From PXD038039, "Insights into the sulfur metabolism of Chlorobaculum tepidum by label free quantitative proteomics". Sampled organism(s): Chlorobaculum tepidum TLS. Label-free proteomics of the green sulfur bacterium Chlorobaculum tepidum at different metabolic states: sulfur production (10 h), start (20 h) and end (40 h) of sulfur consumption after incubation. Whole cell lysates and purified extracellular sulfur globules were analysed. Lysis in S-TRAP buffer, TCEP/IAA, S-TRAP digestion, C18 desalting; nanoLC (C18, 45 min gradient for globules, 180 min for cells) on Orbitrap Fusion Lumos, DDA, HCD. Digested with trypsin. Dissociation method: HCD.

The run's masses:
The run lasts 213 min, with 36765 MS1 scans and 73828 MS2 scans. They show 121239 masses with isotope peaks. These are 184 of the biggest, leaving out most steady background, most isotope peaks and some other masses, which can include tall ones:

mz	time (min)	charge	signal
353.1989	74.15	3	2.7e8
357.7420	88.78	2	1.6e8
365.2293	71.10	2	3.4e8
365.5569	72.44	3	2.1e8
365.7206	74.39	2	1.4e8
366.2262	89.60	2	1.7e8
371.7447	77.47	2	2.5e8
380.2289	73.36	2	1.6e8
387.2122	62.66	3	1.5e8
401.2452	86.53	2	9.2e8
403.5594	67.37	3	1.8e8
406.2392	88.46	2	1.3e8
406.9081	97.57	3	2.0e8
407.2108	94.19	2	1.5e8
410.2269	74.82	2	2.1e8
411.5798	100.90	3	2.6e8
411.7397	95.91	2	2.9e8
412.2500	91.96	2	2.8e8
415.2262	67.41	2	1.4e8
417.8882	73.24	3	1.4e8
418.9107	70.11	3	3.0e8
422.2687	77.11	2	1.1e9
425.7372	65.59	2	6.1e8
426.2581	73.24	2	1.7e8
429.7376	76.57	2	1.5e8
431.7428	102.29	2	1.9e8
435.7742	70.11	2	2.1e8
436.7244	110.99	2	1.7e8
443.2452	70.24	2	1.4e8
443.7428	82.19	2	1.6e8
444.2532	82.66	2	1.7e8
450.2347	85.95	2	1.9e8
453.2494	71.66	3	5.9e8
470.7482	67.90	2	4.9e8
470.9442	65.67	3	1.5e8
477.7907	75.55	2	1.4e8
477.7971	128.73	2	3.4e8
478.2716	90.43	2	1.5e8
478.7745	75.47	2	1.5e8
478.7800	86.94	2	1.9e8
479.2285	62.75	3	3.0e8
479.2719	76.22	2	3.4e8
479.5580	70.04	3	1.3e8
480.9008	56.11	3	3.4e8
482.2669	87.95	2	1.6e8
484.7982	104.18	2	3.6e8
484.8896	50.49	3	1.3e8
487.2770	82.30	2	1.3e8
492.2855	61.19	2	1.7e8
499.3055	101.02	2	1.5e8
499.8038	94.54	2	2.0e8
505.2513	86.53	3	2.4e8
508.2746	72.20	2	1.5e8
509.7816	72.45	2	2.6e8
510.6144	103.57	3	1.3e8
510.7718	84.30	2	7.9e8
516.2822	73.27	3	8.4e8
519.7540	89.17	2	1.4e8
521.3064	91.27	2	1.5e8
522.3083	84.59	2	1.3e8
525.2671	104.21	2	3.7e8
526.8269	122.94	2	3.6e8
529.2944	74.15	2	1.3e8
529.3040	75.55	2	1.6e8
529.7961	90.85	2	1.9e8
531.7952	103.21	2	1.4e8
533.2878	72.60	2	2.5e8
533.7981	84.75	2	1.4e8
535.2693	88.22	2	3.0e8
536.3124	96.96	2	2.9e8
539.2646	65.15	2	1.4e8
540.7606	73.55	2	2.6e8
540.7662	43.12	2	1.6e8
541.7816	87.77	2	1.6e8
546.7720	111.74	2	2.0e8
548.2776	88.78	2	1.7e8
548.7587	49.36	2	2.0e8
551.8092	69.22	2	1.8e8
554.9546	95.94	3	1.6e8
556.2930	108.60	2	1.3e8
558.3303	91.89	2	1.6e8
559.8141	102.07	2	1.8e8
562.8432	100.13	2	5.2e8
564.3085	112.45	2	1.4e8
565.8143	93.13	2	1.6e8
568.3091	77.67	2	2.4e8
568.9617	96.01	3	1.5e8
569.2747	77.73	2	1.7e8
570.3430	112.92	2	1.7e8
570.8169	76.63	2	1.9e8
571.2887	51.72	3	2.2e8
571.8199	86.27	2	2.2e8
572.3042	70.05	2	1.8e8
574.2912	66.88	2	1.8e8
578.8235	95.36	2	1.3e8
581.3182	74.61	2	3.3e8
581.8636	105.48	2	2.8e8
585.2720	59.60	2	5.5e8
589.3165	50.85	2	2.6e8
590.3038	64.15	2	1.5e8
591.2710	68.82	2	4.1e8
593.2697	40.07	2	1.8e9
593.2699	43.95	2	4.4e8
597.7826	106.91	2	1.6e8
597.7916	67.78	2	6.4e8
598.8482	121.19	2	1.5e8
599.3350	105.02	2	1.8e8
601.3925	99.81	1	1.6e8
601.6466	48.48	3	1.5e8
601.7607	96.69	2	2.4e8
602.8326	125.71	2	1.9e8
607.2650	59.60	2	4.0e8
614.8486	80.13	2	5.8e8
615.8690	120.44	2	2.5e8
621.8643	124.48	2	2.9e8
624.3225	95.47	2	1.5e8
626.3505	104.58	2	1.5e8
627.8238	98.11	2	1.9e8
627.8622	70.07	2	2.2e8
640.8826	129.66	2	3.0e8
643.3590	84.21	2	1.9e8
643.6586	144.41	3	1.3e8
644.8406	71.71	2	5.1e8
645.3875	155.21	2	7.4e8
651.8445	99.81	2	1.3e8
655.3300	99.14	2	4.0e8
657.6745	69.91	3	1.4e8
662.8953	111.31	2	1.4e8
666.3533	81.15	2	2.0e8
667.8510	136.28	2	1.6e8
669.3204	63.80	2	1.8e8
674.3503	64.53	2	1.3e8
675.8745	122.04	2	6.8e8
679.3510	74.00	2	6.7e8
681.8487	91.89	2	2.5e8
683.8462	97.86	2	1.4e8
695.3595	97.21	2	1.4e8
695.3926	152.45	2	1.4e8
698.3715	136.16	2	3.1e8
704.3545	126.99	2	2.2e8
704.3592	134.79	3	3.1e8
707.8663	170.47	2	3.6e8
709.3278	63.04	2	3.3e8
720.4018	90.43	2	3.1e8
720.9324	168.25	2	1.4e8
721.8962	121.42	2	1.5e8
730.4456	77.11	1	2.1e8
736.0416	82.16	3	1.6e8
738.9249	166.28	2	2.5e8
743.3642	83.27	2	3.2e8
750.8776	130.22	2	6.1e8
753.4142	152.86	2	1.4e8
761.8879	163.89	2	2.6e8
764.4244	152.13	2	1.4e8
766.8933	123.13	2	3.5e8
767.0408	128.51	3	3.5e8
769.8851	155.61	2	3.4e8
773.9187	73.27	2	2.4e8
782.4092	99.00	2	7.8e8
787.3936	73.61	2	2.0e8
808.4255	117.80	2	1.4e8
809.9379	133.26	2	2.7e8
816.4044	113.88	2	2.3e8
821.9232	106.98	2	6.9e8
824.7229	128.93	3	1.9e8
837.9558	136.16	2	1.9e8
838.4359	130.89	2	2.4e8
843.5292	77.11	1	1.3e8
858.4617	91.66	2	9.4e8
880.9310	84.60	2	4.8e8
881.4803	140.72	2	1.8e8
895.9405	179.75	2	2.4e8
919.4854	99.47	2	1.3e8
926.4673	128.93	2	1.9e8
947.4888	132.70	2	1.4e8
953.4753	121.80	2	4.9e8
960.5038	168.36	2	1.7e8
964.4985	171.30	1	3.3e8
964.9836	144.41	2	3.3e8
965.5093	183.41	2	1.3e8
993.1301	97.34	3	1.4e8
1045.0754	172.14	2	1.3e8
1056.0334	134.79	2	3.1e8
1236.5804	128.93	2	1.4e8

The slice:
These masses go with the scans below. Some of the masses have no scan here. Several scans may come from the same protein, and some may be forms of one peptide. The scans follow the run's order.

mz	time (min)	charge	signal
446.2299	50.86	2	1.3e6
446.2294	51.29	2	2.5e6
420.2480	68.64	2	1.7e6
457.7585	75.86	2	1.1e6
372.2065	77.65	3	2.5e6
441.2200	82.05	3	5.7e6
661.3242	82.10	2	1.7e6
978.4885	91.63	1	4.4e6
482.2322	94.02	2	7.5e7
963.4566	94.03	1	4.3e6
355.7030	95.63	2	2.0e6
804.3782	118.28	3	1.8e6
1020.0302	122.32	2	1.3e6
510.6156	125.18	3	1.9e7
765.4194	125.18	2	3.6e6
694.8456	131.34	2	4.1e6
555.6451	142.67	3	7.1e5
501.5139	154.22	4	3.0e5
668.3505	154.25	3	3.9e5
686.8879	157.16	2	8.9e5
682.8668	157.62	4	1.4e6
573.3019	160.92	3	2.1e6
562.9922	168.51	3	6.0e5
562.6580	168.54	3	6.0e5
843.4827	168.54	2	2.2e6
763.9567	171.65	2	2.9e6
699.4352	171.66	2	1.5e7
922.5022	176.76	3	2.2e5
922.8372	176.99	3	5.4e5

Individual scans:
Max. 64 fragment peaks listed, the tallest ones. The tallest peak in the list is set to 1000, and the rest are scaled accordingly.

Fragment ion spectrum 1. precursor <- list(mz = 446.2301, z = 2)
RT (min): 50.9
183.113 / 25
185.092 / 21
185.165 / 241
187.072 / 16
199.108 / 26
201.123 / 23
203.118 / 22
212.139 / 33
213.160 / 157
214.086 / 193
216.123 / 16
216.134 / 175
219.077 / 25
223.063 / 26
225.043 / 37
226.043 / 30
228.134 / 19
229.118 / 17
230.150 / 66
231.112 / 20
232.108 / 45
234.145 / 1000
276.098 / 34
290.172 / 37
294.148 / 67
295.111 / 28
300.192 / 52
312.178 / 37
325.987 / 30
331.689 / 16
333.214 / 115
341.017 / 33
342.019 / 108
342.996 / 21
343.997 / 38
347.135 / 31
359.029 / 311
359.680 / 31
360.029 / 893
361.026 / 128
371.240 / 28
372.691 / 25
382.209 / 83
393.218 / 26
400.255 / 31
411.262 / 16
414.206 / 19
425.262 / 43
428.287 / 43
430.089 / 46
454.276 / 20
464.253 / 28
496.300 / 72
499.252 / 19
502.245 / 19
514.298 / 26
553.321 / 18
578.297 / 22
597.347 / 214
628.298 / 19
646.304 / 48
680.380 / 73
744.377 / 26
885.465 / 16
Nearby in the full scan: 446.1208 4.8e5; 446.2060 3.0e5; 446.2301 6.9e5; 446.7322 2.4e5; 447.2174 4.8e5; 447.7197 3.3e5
Candidates:
#1 FM(+15.99)TALHR: 90%
From: Phosphoenolpyruvate-protein phosphotransferase (ptsI, Q8KFW6)
Fragment assignments: y2 (312.178) | y3 (425.262) | y4 (496.300) | y5 (597.347) | y6 (744.377) | y6++ (372.691) | b2 (295.111) | y5-H2O++ (290.172) | y6-CH4SO (680.380) | b2-CH4SO (231.112)

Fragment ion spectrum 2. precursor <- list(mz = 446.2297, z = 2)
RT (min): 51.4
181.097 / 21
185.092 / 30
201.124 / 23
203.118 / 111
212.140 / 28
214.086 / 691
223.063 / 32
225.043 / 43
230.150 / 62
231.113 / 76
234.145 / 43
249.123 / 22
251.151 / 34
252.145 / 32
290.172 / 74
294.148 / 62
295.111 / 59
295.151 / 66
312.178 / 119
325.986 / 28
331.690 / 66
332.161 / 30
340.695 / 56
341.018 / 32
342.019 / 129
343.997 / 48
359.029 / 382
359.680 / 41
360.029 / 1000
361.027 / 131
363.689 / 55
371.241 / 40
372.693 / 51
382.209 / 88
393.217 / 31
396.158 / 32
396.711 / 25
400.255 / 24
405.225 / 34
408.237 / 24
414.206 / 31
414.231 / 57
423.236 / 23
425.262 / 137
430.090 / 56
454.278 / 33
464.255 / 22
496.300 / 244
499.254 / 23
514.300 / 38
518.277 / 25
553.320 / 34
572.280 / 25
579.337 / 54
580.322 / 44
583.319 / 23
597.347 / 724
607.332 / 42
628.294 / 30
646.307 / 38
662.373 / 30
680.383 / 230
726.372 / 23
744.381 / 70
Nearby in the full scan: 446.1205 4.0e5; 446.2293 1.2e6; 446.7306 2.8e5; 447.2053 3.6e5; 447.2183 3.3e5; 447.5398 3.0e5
Same precursor as scan 1. Shared peaks include that scan's b2, y2, y3, y4, y5, y6 and y6++.
Candidates:
#1 FM(+15.99)TALHR: 99%
From: Phosphoenolpyruvate-protein phosphotransferase (ptsI, Q8KFW6)
Fragment assignments: y2 (312.178) | y3 (425.262) | y4 (496.300) | y5 (597.347) | y6 (744.381) | y6++ (372.693) | b2 (295.111) | b3 (396.158) | y2-NH3 (295.151) | y3-NH3 (408.237) | y5-H2O (579.337) | y5-NH3 (580.322) | y5-H2O++ (290.172) | y6-CH4SO (680.383) | y6-H2O (726.372) | y6-CH4SO++ (340.695) | y6-H2O++ (363.689) | b2-CH4SO (231.113) | b3-CH4SO (332.161) | parent-CH4SO++ (414.231) | int TALH (423.236)

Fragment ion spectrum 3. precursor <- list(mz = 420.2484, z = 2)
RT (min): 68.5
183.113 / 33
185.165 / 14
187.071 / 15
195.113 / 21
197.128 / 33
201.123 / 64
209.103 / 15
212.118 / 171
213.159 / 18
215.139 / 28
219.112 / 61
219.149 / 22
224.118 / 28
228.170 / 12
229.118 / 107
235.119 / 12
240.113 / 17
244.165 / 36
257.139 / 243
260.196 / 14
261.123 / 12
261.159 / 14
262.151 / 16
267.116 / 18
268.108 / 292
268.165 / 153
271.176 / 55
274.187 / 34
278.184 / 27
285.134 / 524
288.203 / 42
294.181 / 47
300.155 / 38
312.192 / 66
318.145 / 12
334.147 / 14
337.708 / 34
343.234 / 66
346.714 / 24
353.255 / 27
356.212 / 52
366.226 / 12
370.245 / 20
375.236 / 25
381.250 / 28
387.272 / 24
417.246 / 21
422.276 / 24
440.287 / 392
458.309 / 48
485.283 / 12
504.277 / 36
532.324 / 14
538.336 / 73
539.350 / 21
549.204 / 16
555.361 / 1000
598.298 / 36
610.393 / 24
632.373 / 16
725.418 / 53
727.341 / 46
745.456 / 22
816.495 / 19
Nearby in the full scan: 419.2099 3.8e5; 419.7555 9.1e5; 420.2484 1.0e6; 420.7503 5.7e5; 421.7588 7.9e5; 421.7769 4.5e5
Candidates:
#1 FHPAVIR: 99%
From: Phosphoenolpyruvate-protein phosphotransferase (ptsI, Q8KFW6)
Fragment assignments: y2 (288.203) | y3 (387.272) | y4 (458.309) | y5 (555.361) | y5++ (278.184) | y6++ (346.714) | b2 (285.134) | y2-NH3 (271.176) | y3-NH3 (370.245) | y5-NH3 (538.336) | a2 (257.139) | int VI-CO (185.165) | int VI (213.159) | int HP (235.119) | int PAV (268.165) | int PAVI (381.250)
Apparently also in the isolation window: IDAVPPVK, charge 2, m/z 419.76; its peaks: b2 (229.118) | b3 (300.155) | y3 (343.234) | y4 (440.287) | y6 (610.393) | y7 (725.418)

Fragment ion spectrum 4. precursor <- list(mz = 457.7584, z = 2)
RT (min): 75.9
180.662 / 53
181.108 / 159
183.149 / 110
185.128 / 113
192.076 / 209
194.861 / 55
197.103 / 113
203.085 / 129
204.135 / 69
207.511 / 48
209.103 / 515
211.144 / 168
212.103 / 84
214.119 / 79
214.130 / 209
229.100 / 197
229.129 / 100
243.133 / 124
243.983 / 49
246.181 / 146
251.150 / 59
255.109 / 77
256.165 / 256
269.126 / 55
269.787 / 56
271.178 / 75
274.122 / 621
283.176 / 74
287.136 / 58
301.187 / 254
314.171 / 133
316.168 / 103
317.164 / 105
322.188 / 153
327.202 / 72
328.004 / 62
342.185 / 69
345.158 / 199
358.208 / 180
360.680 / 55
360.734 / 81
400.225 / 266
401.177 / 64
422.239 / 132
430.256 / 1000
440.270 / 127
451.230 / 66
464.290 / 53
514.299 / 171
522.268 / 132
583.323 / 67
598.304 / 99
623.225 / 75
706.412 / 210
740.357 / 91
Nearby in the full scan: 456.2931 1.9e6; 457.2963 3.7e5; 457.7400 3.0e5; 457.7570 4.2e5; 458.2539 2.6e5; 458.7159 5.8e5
Candidates:
#1 AHLEAFVK: 99%
From: Phosphoenolpyruvate-protein phosphotransferase (ptsI, Q8KFW6)
Fragment assignments: y2 (246.181) | y4 (464.290) | y6 (706.412) | y7++ (422.239) | b2 (209.103) | b3 (322.188) | b4 (451.230) | b5 (522.268) | a2 (181.108)

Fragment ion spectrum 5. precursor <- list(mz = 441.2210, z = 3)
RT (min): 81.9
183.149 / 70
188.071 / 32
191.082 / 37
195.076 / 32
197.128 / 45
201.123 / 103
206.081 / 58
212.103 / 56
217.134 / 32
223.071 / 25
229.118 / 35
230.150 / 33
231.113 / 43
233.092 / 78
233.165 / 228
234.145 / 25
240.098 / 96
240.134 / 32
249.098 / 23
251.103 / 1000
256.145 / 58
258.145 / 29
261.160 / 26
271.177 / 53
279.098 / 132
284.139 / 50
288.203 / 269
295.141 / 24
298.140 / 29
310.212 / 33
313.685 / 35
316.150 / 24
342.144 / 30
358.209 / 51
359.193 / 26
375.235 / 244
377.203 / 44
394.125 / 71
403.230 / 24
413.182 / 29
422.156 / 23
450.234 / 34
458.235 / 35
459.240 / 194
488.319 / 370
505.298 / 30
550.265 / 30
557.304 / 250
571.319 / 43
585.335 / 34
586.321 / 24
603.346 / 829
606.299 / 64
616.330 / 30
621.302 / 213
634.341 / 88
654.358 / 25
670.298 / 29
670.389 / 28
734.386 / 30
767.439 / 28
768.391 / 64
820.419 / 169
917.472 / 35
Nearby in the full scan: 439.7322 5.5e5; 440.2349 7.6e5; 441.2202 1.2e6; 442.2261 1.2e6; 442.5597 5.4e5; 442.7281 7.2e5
Candidates:
#1 EQFPWEKTEK: 90%
From: S-adenosylmethionine synthase (metK, Q8KEG7)
Fragment assignments: y3 (377.203) | y4 (505.298) | y5 (634.341) | y6 (820.419) | y7 (917.472) | y7++ (459.240) | y2-H2O (258.145) | y3-H2O (359.193) | y5-H2O (616.330) | y7-H2O++ (450.234) | b2-H2O (240.098) | b5-H2O (670.298)
Apparently also in the isolation window: DYDISIR, charge 2, m/z 441.22; its peaks: b2 (279.098) | y2 (288.203) | y3 (375.235) | b3 (394.125) | y4 (488.319) | y5 (603.346)

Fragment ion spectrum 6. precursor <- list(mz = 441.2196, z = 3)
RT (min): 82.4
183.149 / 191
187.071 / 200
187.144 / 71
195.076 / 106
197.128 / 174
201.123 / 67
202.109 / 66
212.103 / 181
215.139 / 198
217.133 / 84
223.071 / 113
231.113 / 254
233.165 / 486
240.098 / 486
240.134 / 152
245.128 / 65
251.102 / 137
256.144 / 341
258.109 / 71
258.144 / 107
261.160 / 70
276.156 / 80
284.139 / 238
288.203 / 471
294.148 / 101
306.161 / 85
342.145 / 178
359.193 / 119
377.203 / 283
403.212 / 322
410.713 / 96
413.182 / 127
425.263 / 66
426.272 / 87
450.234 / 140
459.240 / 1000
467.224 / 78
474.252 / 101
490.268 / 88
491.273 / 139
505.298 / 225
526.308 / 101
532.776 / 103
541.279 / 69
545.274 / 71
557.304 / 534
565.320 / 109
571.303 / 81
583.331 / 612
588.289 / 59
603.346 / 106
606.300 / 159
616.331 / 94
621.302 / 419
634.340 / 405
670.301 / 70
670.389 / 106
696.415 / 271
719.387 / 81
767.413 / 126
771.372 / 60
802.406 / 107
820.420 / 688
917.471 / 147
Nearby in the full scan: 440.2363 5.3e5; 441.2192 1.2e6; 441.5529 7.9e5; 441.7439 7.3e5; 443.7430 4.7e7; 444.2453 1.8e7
Same precursor as scan 5. Shared peaks include scan 5's y3, y4, y5, y6, y7 and y7++.
Candidates:
#1 EQFPWEKTEK: 99%
From: S-adenosylmethionine synthase (metK, Q8KEG7)
Fragment assignments: y2 (276.156) | y3 (377.203) | y4 (505.298) | y5 (634.340) | y6 (820.420) | y6++ (410.713) | y7 (917.471) | y7++ (459.240) | y8++ (532.776) | b2 (258.109) | y2-H2O (258.144) | y3-H2O (359.193) | y5-H2O (616.331) | y6-H2O (802.406) | y7-H2O++ (450.234) | y9-NH3++ (588.289) | b2-H2O (240.098) | b5-H2O (670.301) | int PWE (413.182) | int PWEK (541.279) | int WEKT (545.274) | int PWEKTE (771.372)

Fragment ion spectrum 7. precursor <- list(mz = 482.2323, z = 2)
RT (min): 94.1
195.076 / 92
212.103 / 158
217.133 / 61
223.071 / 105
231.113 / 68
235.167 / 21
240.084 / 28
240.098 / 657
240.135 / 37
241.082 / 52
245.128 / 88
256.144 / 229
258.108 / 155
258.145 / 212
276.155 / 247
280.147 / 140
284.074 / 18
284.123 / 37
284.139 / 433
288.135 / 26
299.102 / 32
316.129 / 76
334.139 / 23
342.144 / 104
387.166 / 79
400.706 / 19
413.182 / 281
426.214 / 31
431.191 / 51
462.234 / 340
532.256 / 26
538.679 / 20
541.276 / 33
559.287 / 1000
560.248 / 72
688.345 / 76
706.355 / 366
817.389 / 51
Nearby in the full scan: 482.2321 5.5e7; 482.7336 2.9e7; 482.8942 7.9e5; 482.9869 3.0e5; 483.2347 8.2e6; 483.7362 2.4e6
Against scan 6, this peptide measures about 358.19 Da lighter. Recurring here: scan 6's b2 and y2. Shifted by that mass, divided by the ion's charge: that scan's y6 to 462.234 (y3 here), y7 to 559.287 (y4 here), y7++ to 280.147 (y4++ here).
Candidates:
#1 EQFPWEK: 98%
From: S-adenosylmethionine synthase (metK, Q8KEG7)
Fragment assignments: y2 (276.155) | y3 (462.234) | y4 (559.287) | y4++ (280.147) | y5 (706.355) | b2 (258.108) | y2-H2O (258.145) | y4-H2O (541.276) | y5-H2O (688.345) | y6-NH3 (817.389) | b2-H2O (240.098) | b2-NH3 (241.082) | b3-H2O (387.166) | int FP-CO (217.133) | int FP (245.128) | int PW-CO (256.144) | int PW (284.139) | int WE-CO (288.135) | int WE (316.129) | int PWE (413.182) | int FPWE (560.248)

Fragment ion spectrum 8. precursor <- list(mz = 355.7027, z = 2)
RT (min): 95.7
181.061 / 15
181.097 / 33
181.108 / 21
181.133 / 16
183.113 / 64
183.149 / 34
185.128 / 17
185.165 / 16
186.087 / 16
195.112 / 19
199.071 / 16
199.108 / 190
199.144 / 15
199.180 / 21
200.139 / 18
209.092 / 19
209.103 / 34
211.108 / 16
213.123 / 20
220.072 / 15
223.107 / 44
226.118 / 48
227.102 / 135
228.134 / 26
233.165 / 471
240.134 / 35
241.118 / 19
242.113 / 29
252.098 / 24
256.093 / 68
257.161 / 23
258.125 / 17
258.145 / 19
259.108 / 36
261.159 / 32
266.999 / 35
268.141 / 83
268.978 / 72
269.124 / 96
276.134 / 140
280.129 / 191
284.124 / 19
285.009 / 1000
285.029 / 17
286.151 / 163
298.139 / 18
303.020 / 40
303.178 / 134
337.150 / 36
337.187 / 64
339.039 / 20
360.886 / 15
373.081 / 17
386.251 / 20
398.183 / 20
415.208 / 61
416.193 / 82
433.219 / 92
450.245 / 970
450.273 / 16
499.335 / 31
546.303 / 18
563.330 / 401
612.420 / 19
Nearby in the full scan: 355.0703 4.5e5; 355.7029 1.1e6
Candidates: no reliable match

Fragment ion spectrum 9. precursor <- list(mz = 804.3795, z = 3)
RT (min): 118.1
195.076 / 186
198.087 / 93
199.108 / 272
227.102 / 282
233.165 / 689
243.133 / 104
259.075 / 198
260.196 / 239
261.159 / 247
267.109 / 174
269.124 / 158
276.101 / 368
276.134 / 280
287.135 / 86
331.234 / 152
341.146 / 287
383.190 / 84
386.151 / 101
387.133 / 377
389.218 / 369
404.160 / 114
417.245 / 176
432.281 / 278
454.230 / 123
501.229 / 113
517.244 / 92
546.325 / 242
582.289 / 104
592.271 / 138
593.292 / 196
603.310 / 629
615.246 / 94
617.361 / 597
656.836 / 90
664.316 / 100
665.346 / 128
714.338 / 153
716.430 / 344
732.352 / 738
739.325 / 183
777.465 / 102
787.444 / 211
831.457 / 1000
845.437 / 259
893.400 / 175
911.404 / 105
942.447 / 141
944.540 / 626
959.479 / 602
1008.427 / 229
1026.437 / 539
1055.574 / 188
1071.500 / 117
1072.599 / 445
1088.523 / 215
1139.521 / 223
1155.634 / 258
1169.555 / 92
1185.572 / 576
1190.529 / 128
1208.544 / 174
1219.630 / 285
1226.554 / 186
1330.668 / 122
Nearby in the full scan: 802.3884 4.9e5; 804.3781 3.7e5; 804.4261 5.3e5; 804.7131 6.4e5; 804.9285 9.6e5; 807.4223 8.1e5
Candidates:
#1 ETIEHETADLSPENIEGEIER: 98%
From: Phosphoenolpyruvate-protein phosphotransferase (ptsI, Q8KFW6)
Fragment assignments: y3 (417.245) | y5 (603.310) | y6 (732.352) | y7 (845.437) | y8 (959.479) | y9 (1088.523) | y10 (1185.572) | y10++ (593.292) | b6 (739.325) | b8 (911.404) | b9 (1026.437) | b10 (1139.521) | b11 (1226.554) | y2-NH3 (287.135) | y6-H2O (714.338) | y8-NH3 (942.447) | y9-NH3 (1071.500) | b5-H2O (592.271) | b8-H2O (893.400) | b9-H2O (1008.427) | b11-H2O (1208.544) | int PEN (341.146) | int PENI (454.230)
Apparently also in the isolation window: LFQM(+15.99)QIDVANTALK, charge 2, m/z 804.43; its peaks: y2 (260.196) | b2 (261.159) | y3 (331.234) | b3 (389.218) | y4 (432.281) | y5 (546.325) | y6 (617.361) | b5 (664.316) | y7 (716.430) | y8 (831.457) | y9 (944.540) | y10 (1072.599) | y11 (1219.630)

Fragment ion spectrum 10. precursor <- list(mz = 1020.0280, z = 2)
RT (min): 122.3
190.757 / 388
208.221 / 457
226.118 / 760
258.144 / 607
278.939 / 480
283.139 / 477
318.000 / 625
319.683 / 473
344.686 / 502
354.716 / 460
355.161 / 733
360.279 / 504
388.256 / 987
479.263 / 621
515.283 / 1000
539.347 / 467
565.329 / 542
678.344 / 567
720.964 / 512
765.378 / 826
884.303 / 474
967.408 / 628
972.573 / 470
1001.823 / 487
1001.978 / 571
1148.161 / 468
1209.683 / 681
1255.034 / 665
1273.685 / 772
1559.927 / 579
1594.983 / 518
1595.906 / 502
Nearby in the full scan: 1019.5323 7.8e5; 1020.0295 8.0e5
Candidates: no reliable match

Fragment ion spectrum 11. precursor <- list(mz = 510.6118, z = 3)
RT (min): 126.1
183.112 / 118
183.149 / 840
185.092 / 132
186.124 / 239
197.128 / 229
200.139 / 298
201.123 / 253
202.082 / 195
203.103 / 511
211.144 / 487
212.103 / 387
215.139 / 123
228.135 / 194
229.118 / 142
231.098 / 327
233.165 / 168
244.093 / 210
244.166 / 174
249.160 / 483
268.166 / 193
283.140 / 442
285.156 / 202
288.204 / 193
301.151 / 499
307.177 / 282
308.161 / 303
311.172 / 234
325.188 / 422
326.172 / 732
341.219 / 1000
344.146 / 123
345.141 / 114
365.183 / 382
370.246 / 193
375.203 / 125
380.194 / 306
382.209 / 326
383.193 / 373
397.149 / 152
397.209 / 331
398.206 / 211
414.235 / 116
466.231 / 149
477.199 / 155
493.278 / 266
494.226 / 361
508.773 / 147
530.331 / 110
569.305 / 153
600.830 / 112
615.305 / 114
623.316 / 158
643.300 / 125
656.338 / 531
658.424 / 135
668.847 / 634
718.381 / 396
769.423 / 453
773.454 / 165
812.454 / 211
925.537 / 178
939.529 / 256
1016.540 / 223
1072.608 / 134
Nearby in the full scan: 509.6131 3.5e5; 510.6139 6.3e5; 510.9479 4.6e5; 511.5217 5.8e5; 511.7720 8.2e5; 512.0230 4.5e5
Candidates:
#1 TENLFLDDLKPPK: 99%
From: Phosphoenolpyruvate-protein phosphotransferase (ptsI, Q8KFW6)
Fragment assignments: y2 (244.166) | y3 (341.219) | y7 (812.454) | y8 (925.537) | y9 (1072.608) | b2 (231.098) | b3 (345.141) | b6 (718.381) | a2 (203.103)
Apparently also in the isolation window: LYSGGLGILSGDHIK, charge 3, m/z 510.61; its peaks: y5 (569.305) | y6 (656.338) | y7 (769.423) | y9 (939.529)

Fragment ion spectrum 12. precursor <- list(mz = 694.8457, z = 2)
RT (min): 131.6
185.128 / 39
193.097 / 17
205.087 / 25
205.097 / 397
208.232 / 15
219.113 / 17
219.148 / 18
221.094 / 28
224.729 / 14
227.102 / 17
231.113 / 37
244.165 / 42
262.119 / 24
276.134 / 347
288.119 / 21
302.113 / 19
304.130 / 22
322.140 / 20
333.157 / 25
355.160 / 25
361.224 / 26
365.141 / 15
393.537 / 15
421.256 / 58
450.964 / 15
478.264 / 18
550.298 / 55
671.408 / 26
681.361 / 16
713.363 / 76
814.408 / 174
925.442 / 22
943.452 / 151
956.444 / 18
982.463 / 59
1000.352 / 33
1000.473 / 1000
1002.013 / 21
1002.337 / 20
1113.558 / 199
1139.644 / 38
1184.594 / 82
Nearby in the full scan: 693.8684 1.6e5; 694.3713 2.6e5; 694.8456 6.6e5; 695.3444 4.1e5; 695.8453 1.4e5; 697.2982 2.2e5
Candidates:
#1 GFAIGETYEFVR: 99%
From: Phosphoenolpyruvate-protein phosphotransferase (ptsI, Q8KFW6)
Fragment assignments: y3 (421.256) | y4 (550.298) | y5 (713.363) | y6 (814.408) | y7 (943.452) | y8 (1000.473) | y9 (1113.558) | y10 (1184.594) | b2 (205.097) | b3 (276.134) | y7-H2O (925.442) | y8-H2O (982.463) | int AI (185.128) | int FA (219.113) | int GET (288.119)

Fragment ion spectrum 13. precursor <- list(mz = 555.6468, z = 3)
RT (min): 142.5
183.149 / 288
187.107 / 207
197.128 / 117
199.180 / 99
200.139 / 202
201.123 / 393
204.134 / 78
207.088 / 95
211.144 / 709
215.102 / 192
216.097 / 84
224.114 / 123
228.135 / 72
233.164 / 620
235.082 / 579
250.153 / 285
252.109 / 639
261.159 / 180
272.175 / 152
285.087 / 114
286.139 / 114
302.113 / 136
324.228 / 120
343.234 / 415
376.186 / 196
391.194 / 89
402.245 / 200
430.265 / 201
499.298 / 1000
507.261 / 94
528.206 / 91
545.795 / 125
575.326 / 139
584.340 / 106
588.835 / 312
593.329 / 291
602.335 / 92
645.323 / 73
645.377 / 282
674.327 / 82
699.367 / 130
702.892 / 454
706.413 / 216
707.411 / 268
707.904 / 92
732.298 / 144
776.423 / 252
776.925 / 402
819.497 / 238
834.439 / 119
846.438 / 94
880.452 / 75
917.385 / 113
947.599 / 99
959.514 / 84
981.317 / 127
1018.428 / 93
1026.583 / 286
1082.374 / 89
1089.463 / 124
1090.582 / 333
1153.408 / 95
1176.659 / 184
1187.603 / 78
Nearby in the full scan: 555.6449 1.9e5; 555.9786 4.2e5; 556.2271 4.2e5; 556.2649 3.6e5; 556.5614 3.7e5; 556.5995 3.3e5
Candidates:
#1 LFDIGGDKLIYSPVK: 99%
From: Phosphoenolpyruvate-protein phosphotransferase (ptsI, Q8KFW6)
Fragment assignments: y3 (343.234) | y4 (430.265) | y5 (593.329) | y6 (706.413) | y7 (819.497) | y8 (947.599) | y11 (1176.659) | y11++ (588.835) | y12++ (645.377) | y13++ (702.892) | y14++ (776.423) | b2 (261.159) | b3 (376.186) | b8 (846.438) | b9 (959.514) | a2 (233.164) | int IGG (228.135) | int DIG (286.139) | y14++ 13C (776.925)

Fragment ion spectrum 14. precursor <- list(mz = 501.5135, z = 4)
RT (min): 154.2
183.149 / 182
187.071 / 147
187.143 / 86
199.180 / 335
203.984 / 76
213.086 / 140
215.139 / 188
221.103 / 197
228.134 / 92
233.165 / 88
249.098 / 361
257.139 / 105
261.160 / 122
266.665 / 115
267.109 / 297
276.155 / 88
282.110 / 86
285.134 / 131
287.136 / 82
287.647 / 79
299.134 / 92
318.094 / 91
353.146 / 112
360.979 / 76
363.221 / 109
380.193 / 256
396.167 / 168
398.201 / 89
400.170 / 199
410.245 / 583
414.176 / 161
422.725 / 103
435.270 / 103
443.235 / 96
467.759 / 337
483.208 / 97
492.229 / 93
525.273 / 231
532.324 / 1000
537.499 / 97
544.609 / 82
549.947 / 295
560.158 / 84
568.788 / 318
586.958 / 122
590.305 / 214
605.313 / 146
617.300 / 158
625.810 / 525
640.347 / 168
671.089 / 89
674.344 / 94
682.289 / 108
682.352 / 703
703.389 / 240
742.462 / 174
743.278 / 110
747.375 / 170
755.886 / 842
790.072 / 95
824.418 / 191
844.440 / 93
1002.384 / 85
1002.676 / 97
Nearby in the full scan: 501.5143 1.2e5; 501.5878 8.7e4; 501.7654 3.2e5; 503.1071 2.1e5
Candidates:
#1 LLEHFLNSDDVIFRER: 99%
From: Phosphoenolpyruvate-protein phosphotransferase (ptsI, Q8KFW6)
Fragment assignments: y6++ (410.245) | y7++ (467.759) | y8++ (525.273) | y9++ (568.788) | y10++ (625.810) | y11++ (682.352) | y12++ (755.886) | y13++ (824.418) | y13+++ (549.947) | b5 (640.347) | y2-NH3 (287.136) | y3-NH3 (443.235) | y4-NH3 (590.305) | y5-NH3 (703.389) | y10-NH3++ (617.300) | y12-NH3++ (747.375) | a2 (199.180) | int LN (228.134) | int FL-CO (233.165) | int EH-H2O (249.098) | int HF-CO (257.139) | int FL (261.160) | int EH (267.109) | int HF (285.134) | int SDD (318.094) | int LEH (380.193) | int EHF-H2O (396.167) | int EHF (414.176)

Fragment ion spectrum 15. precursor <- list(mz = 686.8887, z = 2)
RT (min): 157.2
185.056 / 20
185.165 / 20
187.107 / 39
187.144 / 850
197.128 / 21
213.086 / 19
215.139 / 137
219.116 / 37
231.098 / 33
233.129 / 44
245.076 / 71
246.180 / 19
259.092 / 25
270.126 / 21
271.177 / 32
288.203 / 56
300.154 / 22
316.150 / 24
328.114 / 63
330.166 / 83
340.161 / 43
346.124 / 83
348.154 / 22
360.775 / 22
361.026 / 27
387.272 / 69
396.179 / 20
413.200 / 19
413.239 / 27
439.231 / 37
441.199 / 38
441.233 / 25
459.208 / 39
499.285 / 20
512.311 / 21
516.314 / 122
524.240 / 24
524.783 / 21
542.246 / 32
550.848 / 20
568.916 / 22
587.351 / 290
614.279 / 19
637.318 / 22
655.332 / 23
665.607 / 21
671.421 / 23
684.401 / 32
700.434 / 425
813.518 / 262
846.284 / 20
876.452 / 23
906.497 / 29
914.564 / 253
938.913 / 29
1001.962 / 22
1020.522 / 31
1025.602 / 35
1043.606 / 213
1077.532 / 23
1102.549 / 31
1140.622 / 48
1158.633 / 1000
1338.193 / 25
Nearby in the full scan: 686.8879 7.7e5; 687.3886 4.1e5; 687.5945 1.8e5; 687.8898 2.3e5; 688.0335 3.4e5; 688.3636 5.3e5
Candidates:
#1 TIDETLLAEVIR: 99%
From: Endoribonuclease YbeY (ybeY, Q8KCN1)
Fragment assignments: y2 (288.203) | y3 (387.272) | y4 (516.314) | y5 (587.351) | y6 (700.434) | y7 (813.518) | y8 (914.564) | y9 (1043.606) | y10 (1158.633) | b2 (215.139) | b3 (330.166) | b4 (459.208) | y2-NH3 (271.177) | y4-NH3 (499.285) | y9-H2O (1025.602) | y10-H2O (1140.622) | b2-H2O (197.128) | b4-H2O (441.199) | b5-H2O (542.246) | b6-H2O (655.332) | a2 (187.144) | int ET-H2O (213.086) | int ET (231.098) | int DE (245.076) | int AEV (300.154) | int DET-H2O (328.114) | int DET (346.124) | int LAEV (413.239)

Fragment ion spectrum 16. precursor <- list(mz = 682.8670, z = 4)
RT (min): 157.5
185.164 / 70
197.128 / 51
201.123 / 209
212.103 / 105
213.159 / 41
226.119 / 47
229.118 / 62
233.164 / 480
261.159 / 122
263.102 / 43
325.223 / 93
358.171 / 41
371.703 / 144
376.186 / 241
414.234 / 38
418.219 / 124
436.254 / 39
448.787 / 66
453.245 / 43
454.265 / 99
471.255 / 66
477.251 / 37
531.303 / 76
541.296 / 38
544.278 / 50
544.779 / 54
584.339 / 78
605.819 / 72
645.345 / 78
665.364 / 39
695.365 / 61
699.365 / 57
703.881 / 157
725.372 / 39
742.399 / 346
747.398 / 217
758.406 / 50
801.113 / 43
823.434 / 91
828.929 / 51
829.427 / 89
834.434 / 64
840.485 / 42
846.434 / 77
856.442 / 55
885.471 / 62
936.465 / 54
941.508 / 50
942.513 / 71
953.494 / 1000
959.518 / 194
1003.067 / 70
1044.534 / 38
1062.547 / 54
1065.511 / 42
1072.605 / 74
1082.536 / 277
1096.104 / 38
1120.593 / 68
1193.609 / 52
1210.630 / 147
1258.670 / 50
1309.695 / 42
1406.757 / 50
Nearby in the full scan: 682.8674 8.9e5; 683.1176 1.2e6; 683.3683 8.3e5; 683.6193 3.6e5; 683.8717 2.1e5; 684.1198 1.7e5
Against scan 13, this peptide measures about 1063.52 Da heavier. Shared peaks include scan 13's b2, b3, b8 and b9. Moved by the same mass, divided by the ion's charge: scan 13's y3 to 1406.757 (y12 here), y11++ to 1120.593 (y20++ here).
Candidates:
#1 LFDIGGDKLIYSPVKEPNPNLGWR: 99%
From: Phosphoenolpyruvate-protein phosphotransferase (ptsI, Q8KFW6)
Fragment assignments: y3 (418.219) | y4 (531.303) | y5 (645.345) | y6 (742.399) | y6++ (371.703) | y7 (856.442) | y8 (953.494) | y8++ (477.251) | y9 (1082.536) | y10 (1210.630) | y10++ (605.819) | y11 (1309.695) | y12 (1406.757) | y12++ (703.881) | y13++ (747.398) | y14++ (828.929) | y15++ (885.471) | y20++ (1120.593) | y22+++ (823.434) | b2 (261.159) | b3 (376.186) | b8 (846.434) | b9 (959.518) | b10 (1072.605) | y6-NH3 (725.372) | y8-NH3 (936.465) | y9-NH3 (1065.511) | y10-NH3 (1193.609) | b4-H2O (471.255) | b9-H2O (941.508) | a2 (233.164) | int PV (197.128) | int DI-CO (201.123) | int PN (212.103) | int DI (229.118) | int FD (263.102) | int PVK (325.223) | int GGDK (358.171) | int GDKL (414.234) | int PVKE (454.265) | int PVKEPN (665.364) | y14++ 13C (829.427)

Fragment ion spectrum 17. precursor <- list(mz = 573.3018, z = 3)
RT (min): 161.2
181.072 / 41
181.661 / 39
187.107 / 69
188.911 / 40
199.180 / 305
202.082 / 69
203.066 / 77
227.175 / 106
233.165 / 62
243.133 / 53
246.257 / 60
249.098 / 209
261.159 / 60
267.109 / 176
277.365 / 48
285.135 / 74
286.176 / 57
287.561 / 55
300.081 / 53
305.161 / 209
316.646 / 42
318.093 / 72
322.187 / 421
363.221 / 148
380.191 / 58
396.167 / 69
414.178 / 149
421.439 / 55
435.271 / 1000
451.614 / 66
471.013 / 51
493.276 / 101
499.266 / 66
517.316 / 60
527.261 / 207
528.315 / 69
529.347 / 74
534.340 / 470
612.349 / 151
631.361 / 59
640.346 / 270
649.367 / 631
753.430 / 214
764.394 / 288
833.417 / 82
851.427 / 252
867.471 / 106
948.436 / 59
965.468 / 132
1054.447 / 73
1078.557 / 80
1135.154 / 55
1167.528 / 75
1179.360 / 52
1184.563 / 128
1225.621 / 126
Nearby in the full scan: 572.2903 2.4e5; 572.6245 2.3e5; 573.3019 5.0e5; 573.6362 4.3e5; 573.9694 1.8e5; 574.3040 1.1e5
Candidates:
#1 LLEHFLNSDDVIFR: 99%
From: Phosphoenolpyruvate-protein phosphotransferase (ptsI, Q8KFW6)
Fragment assignments: y2 (322.187) | y3 (435.271) | y4 (534.340) | y5 (649.367) | y6 (764.394) | y7 (851.427) | y8 (965.468) | y9 (1078.557) | y10 (1225.621) | b2 (227.175) | b4 (493.276) | b5 (640.346) | b6 (753.430) | b7 (867.471) | b10 (1184.563) | y2-NH3 (305.161) | y4-NH3 (517.316) | y5-H2O (631.361) | y7-H2O (833.417) | y8-NH3 (948.436) | b10-NH3 (1167.528) | a2 (199.180) | a5 (612.349) | int NS (202.082) | int SD (203.066) | int FL-CO (233.165) | int LE (243.133) | int EH-H2O (249.098) | int FL (261.159) | int EH (267.109) | int HF (285.135) | int SDD-H2O (300.081) | int SDD (318.093) | int LEH (380.191) | int EHF-H2O (396.167) | int EHF (414.178) | int LEHF (527.261)

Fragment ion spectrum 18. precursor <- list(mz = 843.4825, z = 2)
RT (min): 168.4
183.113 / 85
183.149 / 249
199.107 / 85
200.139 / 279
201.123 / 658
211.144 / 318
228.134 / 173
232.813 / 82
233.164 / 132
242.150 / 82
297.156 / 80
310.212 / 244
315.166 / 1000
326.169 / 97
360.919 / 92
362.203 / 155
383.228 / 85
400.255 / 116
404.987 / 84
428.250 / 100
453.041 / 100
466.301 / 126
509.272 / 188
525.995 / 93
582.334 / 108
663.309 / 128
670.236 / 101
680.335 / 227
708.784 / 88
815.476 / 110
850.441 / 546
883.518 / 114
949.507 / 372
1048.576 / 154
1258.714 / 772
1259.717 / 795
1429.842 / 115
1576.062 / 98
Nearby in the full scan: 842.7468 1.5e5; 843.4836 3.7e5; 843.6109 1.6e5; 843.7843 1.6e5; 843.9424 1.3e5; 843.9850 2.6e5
Candidates:
#1 SLNIPIVVGLGNFSQK: 99%
From: Phosphoenolpyruvate-protein phosphotransferase (ptsI, Q8KFW6)
Fragment assignments: y3 (362.203) | y4 (509.272) | y6 (680.335) | y8 (850.441) | y9 (949.507) | y10 (1048.576) | y12 (1258.714) | b2 (201.123) | b3 (315.166) | b4 (428.250) | y6-NH3 (663.309) | b2-H2O (183.113) | b3-H2O (297.156) | a4 (400.255) | int IP-CO (183.149) | int LN-CO (200.139) | int IP (211.144) | int LN (228.134) | int PIV (310.212) | int PIVVG (466.301) | y12 13C (1259.717)

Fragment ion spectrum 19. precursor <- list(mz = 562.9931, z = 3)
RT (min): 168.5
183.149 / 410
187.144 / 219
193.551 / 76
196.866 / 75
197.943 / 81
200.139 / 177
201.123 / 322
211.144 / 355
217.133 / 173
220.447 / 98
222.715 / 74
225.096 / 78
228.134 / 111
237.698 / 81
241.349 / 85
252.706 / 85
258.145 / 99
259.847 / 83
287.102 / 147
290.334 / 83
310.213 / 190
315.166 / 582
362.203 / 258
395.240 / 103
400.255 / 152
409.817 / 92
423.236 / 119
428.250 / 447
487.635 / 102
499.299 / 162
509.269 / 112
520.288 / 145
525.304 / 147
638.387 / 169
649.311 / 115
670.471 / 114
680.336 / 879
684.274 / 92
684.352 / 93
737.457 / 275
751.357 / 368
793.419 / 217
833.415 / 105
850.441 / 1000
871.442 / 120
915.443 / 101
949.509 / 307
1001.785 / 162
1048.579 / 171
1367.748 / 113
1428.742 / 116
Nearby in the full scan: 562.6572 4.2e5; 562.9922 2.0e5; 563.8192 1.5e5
Candidates:
#1 SLNIPIVVGLGNFSQK isolated at M+1: 99%
From: Phosphoenolpyruvate-protein phosphotransferase (ptsI, Q8KFW6)
Fragment assignments: y3 (362.203) | y4 (509.269) | y6 (680.336) | y7 (793.419) | y8 (850.441) | y9 (949.509) | y10 (1048.579) | b2 (201.123) | b3 (315.166) | b4 (428.250) | b5 (525.304) | b6 (638.387) | b7 (737.457) | y2-NH3 (258.145) | y8-NH3 (833.415) | a4 (400.255) | int IP-CO (183.149) | int LN-CO (200.139) | int IP (211.144) | int LN (228.134) | int PIV (310.213)

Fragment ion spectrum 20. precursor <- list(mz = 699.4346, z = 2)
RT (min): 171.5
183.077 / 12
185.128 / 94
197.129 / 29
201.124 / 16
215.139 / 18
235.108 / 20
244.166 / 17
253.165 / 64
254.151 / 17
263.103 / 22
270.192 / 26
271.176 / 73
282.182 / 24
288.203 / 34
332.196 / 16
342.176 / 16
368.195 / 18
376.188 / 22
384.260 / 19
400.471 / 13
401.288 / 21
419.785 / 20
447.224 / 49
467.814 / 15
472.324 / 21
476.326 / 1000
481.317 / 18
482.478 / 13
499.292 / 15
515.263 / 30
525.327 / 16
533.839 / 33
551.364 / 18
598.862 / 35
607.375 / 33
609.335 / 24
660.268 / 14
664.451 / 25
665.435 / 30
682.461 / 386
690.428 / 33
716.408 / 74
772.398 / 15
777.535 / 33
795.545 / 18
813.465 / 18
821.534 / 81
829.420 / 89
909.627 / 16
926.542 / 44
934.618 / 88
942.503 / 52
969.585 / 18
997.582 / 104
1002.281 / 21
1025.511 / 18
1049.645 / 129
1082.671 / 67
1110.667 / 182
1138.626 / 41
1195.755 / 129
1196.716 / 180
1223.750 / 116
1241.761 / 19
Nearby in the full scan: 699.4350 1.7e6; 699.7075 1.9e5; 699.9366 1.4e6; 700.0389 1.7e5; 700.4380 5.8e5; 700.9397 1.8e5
Candidates:
#1 AIFDLRPLAIIR: 99%
From: S-adenosylmethionine synthase (metK, Q8KEG7)
Fragment assignments: y2 (288.203) | y3 (401.288) | y4 (472.324) | y6 (682.461) | y7++ (419.785) | y8++ (476.326) | y9++ (533.839) | y10++ (607.375) | b2 (185.128) | b3 (332.196) | b4 (447.224) | b6 (716.408) | b7 (813.465) | b8 (926.542) | b9 (997.582) | b9++ (499.292) | b10 (1110.667) | b11 (1223.750) | y2-H2O (270.192) | y2-NH3 (271.176) | y3-NH3 (384.260) | y6-NH3 (665.435) | y7-NH3 (821.534) | y8-NH3 (934.618) | y8-NH3++ (467.814) | y9-NH3 (1049.645) | y9-NH3++ (525.327) | y10-NH3 (1196.716) | y10-NH3++ (598.862) | a9 (969.585) | a10 (1082.671) | a11 (1195.755) | parent-H2O++ (690.428) | int FD-CO (235.108) | int FD (263.103) | int PLA (282.182) | int IFD (376.188)

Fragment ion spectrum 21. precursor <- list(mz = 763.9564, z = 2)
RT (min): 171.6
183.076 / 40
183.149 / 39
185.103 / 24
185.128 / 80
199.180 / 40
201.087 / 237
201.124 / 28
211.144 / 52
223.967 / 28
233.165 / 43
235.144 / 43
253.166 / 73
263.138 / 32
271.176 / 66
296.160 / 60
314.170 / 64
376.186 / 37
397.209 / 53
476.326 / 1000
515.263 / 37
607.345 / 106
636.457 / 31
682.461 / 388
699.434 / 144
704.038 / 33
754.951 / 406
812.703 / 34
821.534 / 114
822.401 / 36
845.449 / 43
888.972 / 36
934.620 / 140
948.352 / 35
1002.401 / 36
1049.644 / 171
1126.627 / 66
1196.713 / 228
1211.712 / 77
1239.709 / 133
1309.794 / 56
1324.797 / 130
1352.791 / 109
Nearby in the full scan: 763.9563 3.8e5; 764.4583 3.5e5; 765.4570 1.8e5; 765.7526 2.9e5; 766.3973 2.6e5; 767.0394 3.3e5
Relative to scan 20, this peptide measures about 129.04 Da heavier. The two peak together, so the shorter may have broken off the longer in the ion source. Shared peaks include that scan's y6 and y8++. Shifted by that mass: scan 20's b2 to 314.170 (b3 here), b6 to 845.449 (b7 here), b9 to 1126.627 (b10 here), b10 to 1239.709 (b11 here), b11 to 1352.791 (b12 here).
Candidates:
#1 EAIFDLRPLAIIR: 99%
From: S-adenosylmethionine synthase (metK, Q8KEG7)
Fragment assignments: y6 (682.461) | y8++ (476.326) | y12++ (699.434) | b2 (201.087) | b3 (314.170) | b7 (845.449) | b10 (1126.627) | b11 (1239.709) | b12 (1352.791) | y2-NH3 (271.176) | y7-NH3 (821.534) | y8-NH3 (934.620) | y9-NH3 (1049.644) | y10-NH3 (1196.713) | y11-NH3 (1309.794) | b2-H2O (183.076) | b3-H2O (296.160) | a11 (1211.712) | a12 (1324.797) | parent-H2O++ (754.951) | int PL-CO (183.149) | int AI (185.128) | int PL (211.144) | int IFD (376.186)

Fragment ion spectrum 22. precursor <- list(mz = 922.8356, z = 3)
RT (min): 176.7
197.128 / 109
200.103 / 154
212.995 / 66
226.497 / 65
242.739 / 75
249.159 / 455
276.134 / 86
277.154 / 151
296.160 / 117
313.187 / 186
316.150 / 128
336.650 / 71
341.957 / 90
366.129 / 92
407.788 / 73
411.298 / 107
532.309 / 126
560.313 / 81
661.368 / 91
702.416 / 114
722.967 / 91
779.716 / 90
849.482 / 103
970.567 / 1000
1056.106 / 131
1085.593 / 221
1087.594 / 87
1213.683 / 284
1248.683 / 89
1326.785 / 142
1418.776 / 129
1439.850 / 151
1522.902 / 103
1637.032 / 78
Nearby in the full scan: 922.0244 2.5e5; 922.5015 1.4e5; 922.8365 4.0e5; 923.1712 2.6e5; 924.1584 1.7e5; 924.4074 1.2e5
Candidates:
#1 LYSDLFQAQIM(+15.99)LLKDPVLTGNITR isolated at M+1: 90%
From: Phosphoenolpyruvate-protein phosphotransferase (ptsI, Q8KFW6)
Fragment assignments: y5 (560.313) | y6 (661.368) | y9 (970.567) | y10 (1085.593) | y11 (1213.683) | y12 (1326.785) | y13 (1439.850) | y19++ (1087.594) | b2 (277.154) | a2 (249.159) | int PV (197.128) | int QA (200.103) | int FQ (276.134) | int AQI (313.187) | int SDL (316.150) | int YSD (366.129)

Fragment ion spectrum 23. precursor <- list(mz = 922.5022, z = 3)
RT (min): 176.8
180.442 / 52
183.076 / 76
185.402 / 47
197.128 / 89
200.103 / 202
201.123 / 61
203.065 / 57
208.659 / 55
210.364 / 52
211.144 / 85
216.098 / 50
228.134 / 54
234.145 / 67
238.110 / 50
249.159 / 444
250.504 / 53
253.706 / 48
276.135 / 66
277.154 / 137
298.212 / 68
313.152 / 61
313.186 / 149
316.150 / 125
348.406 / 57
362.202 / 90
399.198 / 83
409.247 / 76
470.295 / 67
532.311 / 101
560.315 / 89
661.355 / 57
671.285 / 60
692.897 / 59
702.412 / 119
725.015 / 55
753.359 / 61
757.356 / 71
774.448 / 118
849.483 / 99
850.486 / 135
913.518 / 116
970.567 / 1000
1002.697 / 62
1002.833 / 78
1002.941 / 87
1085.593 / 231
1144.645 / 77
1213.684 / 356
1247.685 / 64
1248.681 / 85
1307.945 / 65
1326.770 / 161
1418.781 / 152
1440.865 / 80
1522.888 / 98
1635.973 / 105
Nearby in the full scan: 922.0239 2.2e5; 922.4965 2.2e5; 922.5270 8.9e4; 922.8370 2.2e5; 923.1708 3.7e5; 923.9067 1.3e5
Candidates:
#1 LYSDLFQAQIM(+15.99)LLKDPVLTGNITR: 90%
From: Phosphoenolpyruvate-protein phosphotransferase (ptsI, Q8KFW6)
Fragment assignments: y5 (560.315) | y6 (661.355) | y7 (774.448) | y9 (970.567) | y10 (1085.593) | y11 (1213.684) | y12 (1326.770) | y15++ (850.486) | b2 (277.154) | y14-CH4SO (1522.888) | y15-CH4SO (1635.973) | a2 (249.159) | int PV (197.128) | int SD (203.065) | int NI (228.134) | int FQ (276.135) | int SDL (316.150) | int LLKD (470.295)
Apparently also in the isolation window: QALLGLGNGGLFGLGLGASK, charge 2, m/z 922.02; its peaks: b2 (200.103) | y2 (234.145) | b3 (313.186) | y4 (362.202) | y6 (532.311) | y8 (702.412) | y9 (849.483)

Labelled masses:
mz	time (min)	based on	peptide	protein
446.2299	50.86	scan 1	FM(+15.99)TALHR	ptsI
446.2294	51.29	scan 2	FM(+15.99)TALHR	ptsI
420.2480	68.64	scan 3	FHPAVIR	ptsI
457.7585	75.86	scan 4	AHLEAFVK	ptsI
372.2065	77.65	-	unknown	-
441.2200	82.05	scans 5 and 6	EQFPWEKTEK	metK
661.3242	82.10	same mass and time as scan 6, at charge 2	EQFPWEKTEK	metK
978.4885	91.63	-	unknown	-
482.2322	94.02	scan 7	EQFPWEK	metK
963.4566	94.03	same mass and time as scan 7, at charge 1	EQFPWEK	metK
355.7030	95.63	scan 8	unknown	-
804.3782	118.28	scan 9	ETIEHETADLSPENIEGEIER	ptsI
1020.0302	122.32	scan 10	unknown	-
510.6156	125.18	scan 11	TENLFLDDLKPPK	ptsI
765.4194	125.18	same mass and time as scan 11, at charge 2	TENLFLDDLKPPK	ptsI
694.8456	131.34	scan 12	GFAIGETYEFVR	ptsI
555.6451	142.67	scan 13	LFDIGGDKLIYSPVK	ptsI
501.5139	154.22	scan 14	LLEHFLNSDDVIFRER	ptsI
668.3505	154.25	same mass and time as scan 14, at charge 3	LLEHFLNSDDVIFRER	ptsI
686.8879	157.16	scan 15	TIDETLLAEVIR	ybeY
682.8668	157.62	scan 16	LFDIGGDKLIYSPVKEPNPNLGWR	ptsI
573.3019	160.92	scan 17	LLEHFLNSDDVIFR	ptsI
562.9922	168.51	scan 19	SLNIPIVVGLGNFSQK isolated at M+1	ptsI
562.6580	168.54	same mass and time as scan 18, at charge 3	SLNIPIVVGLGNFSQK	ptsI
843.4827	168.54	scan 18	SLNIPIVVGLGNFSQK	ptsI
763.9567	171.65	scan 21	EAIFDLRPLAIIR	metK
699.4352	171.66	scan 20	AIFDLRPLAIIR	metK
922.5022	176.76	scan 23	LYSDLFQAQIM(+15.99)LLKDPVLTGNITR	ptsI
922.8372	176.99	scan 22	LYSDLFQAQIM(+15.99)LLKDPVLTGNITR isolated at M+1	ptsI

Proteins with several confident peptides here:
- Scans 1, 2, 3, 4, 9, 11, 12, 13, 14, 16, 17, 18, 19, 22 and 23: 12 peptides of Phosphoenolpyruvate-protein phosphotransferase (ptsI, Q8KFW6). These scans cover residues 41-80, 99-122, 142-157, 225-240, 326-338, 362-385, 504-510 and 590-597 of its 599 residues.
- Scans 5, 6, 7, 20 and 21: 4 peptides of S-adenosylmethionine synthase (metK, Q8KEG7). These scans cover residues 349-361 and 385-394 of its 404 residues.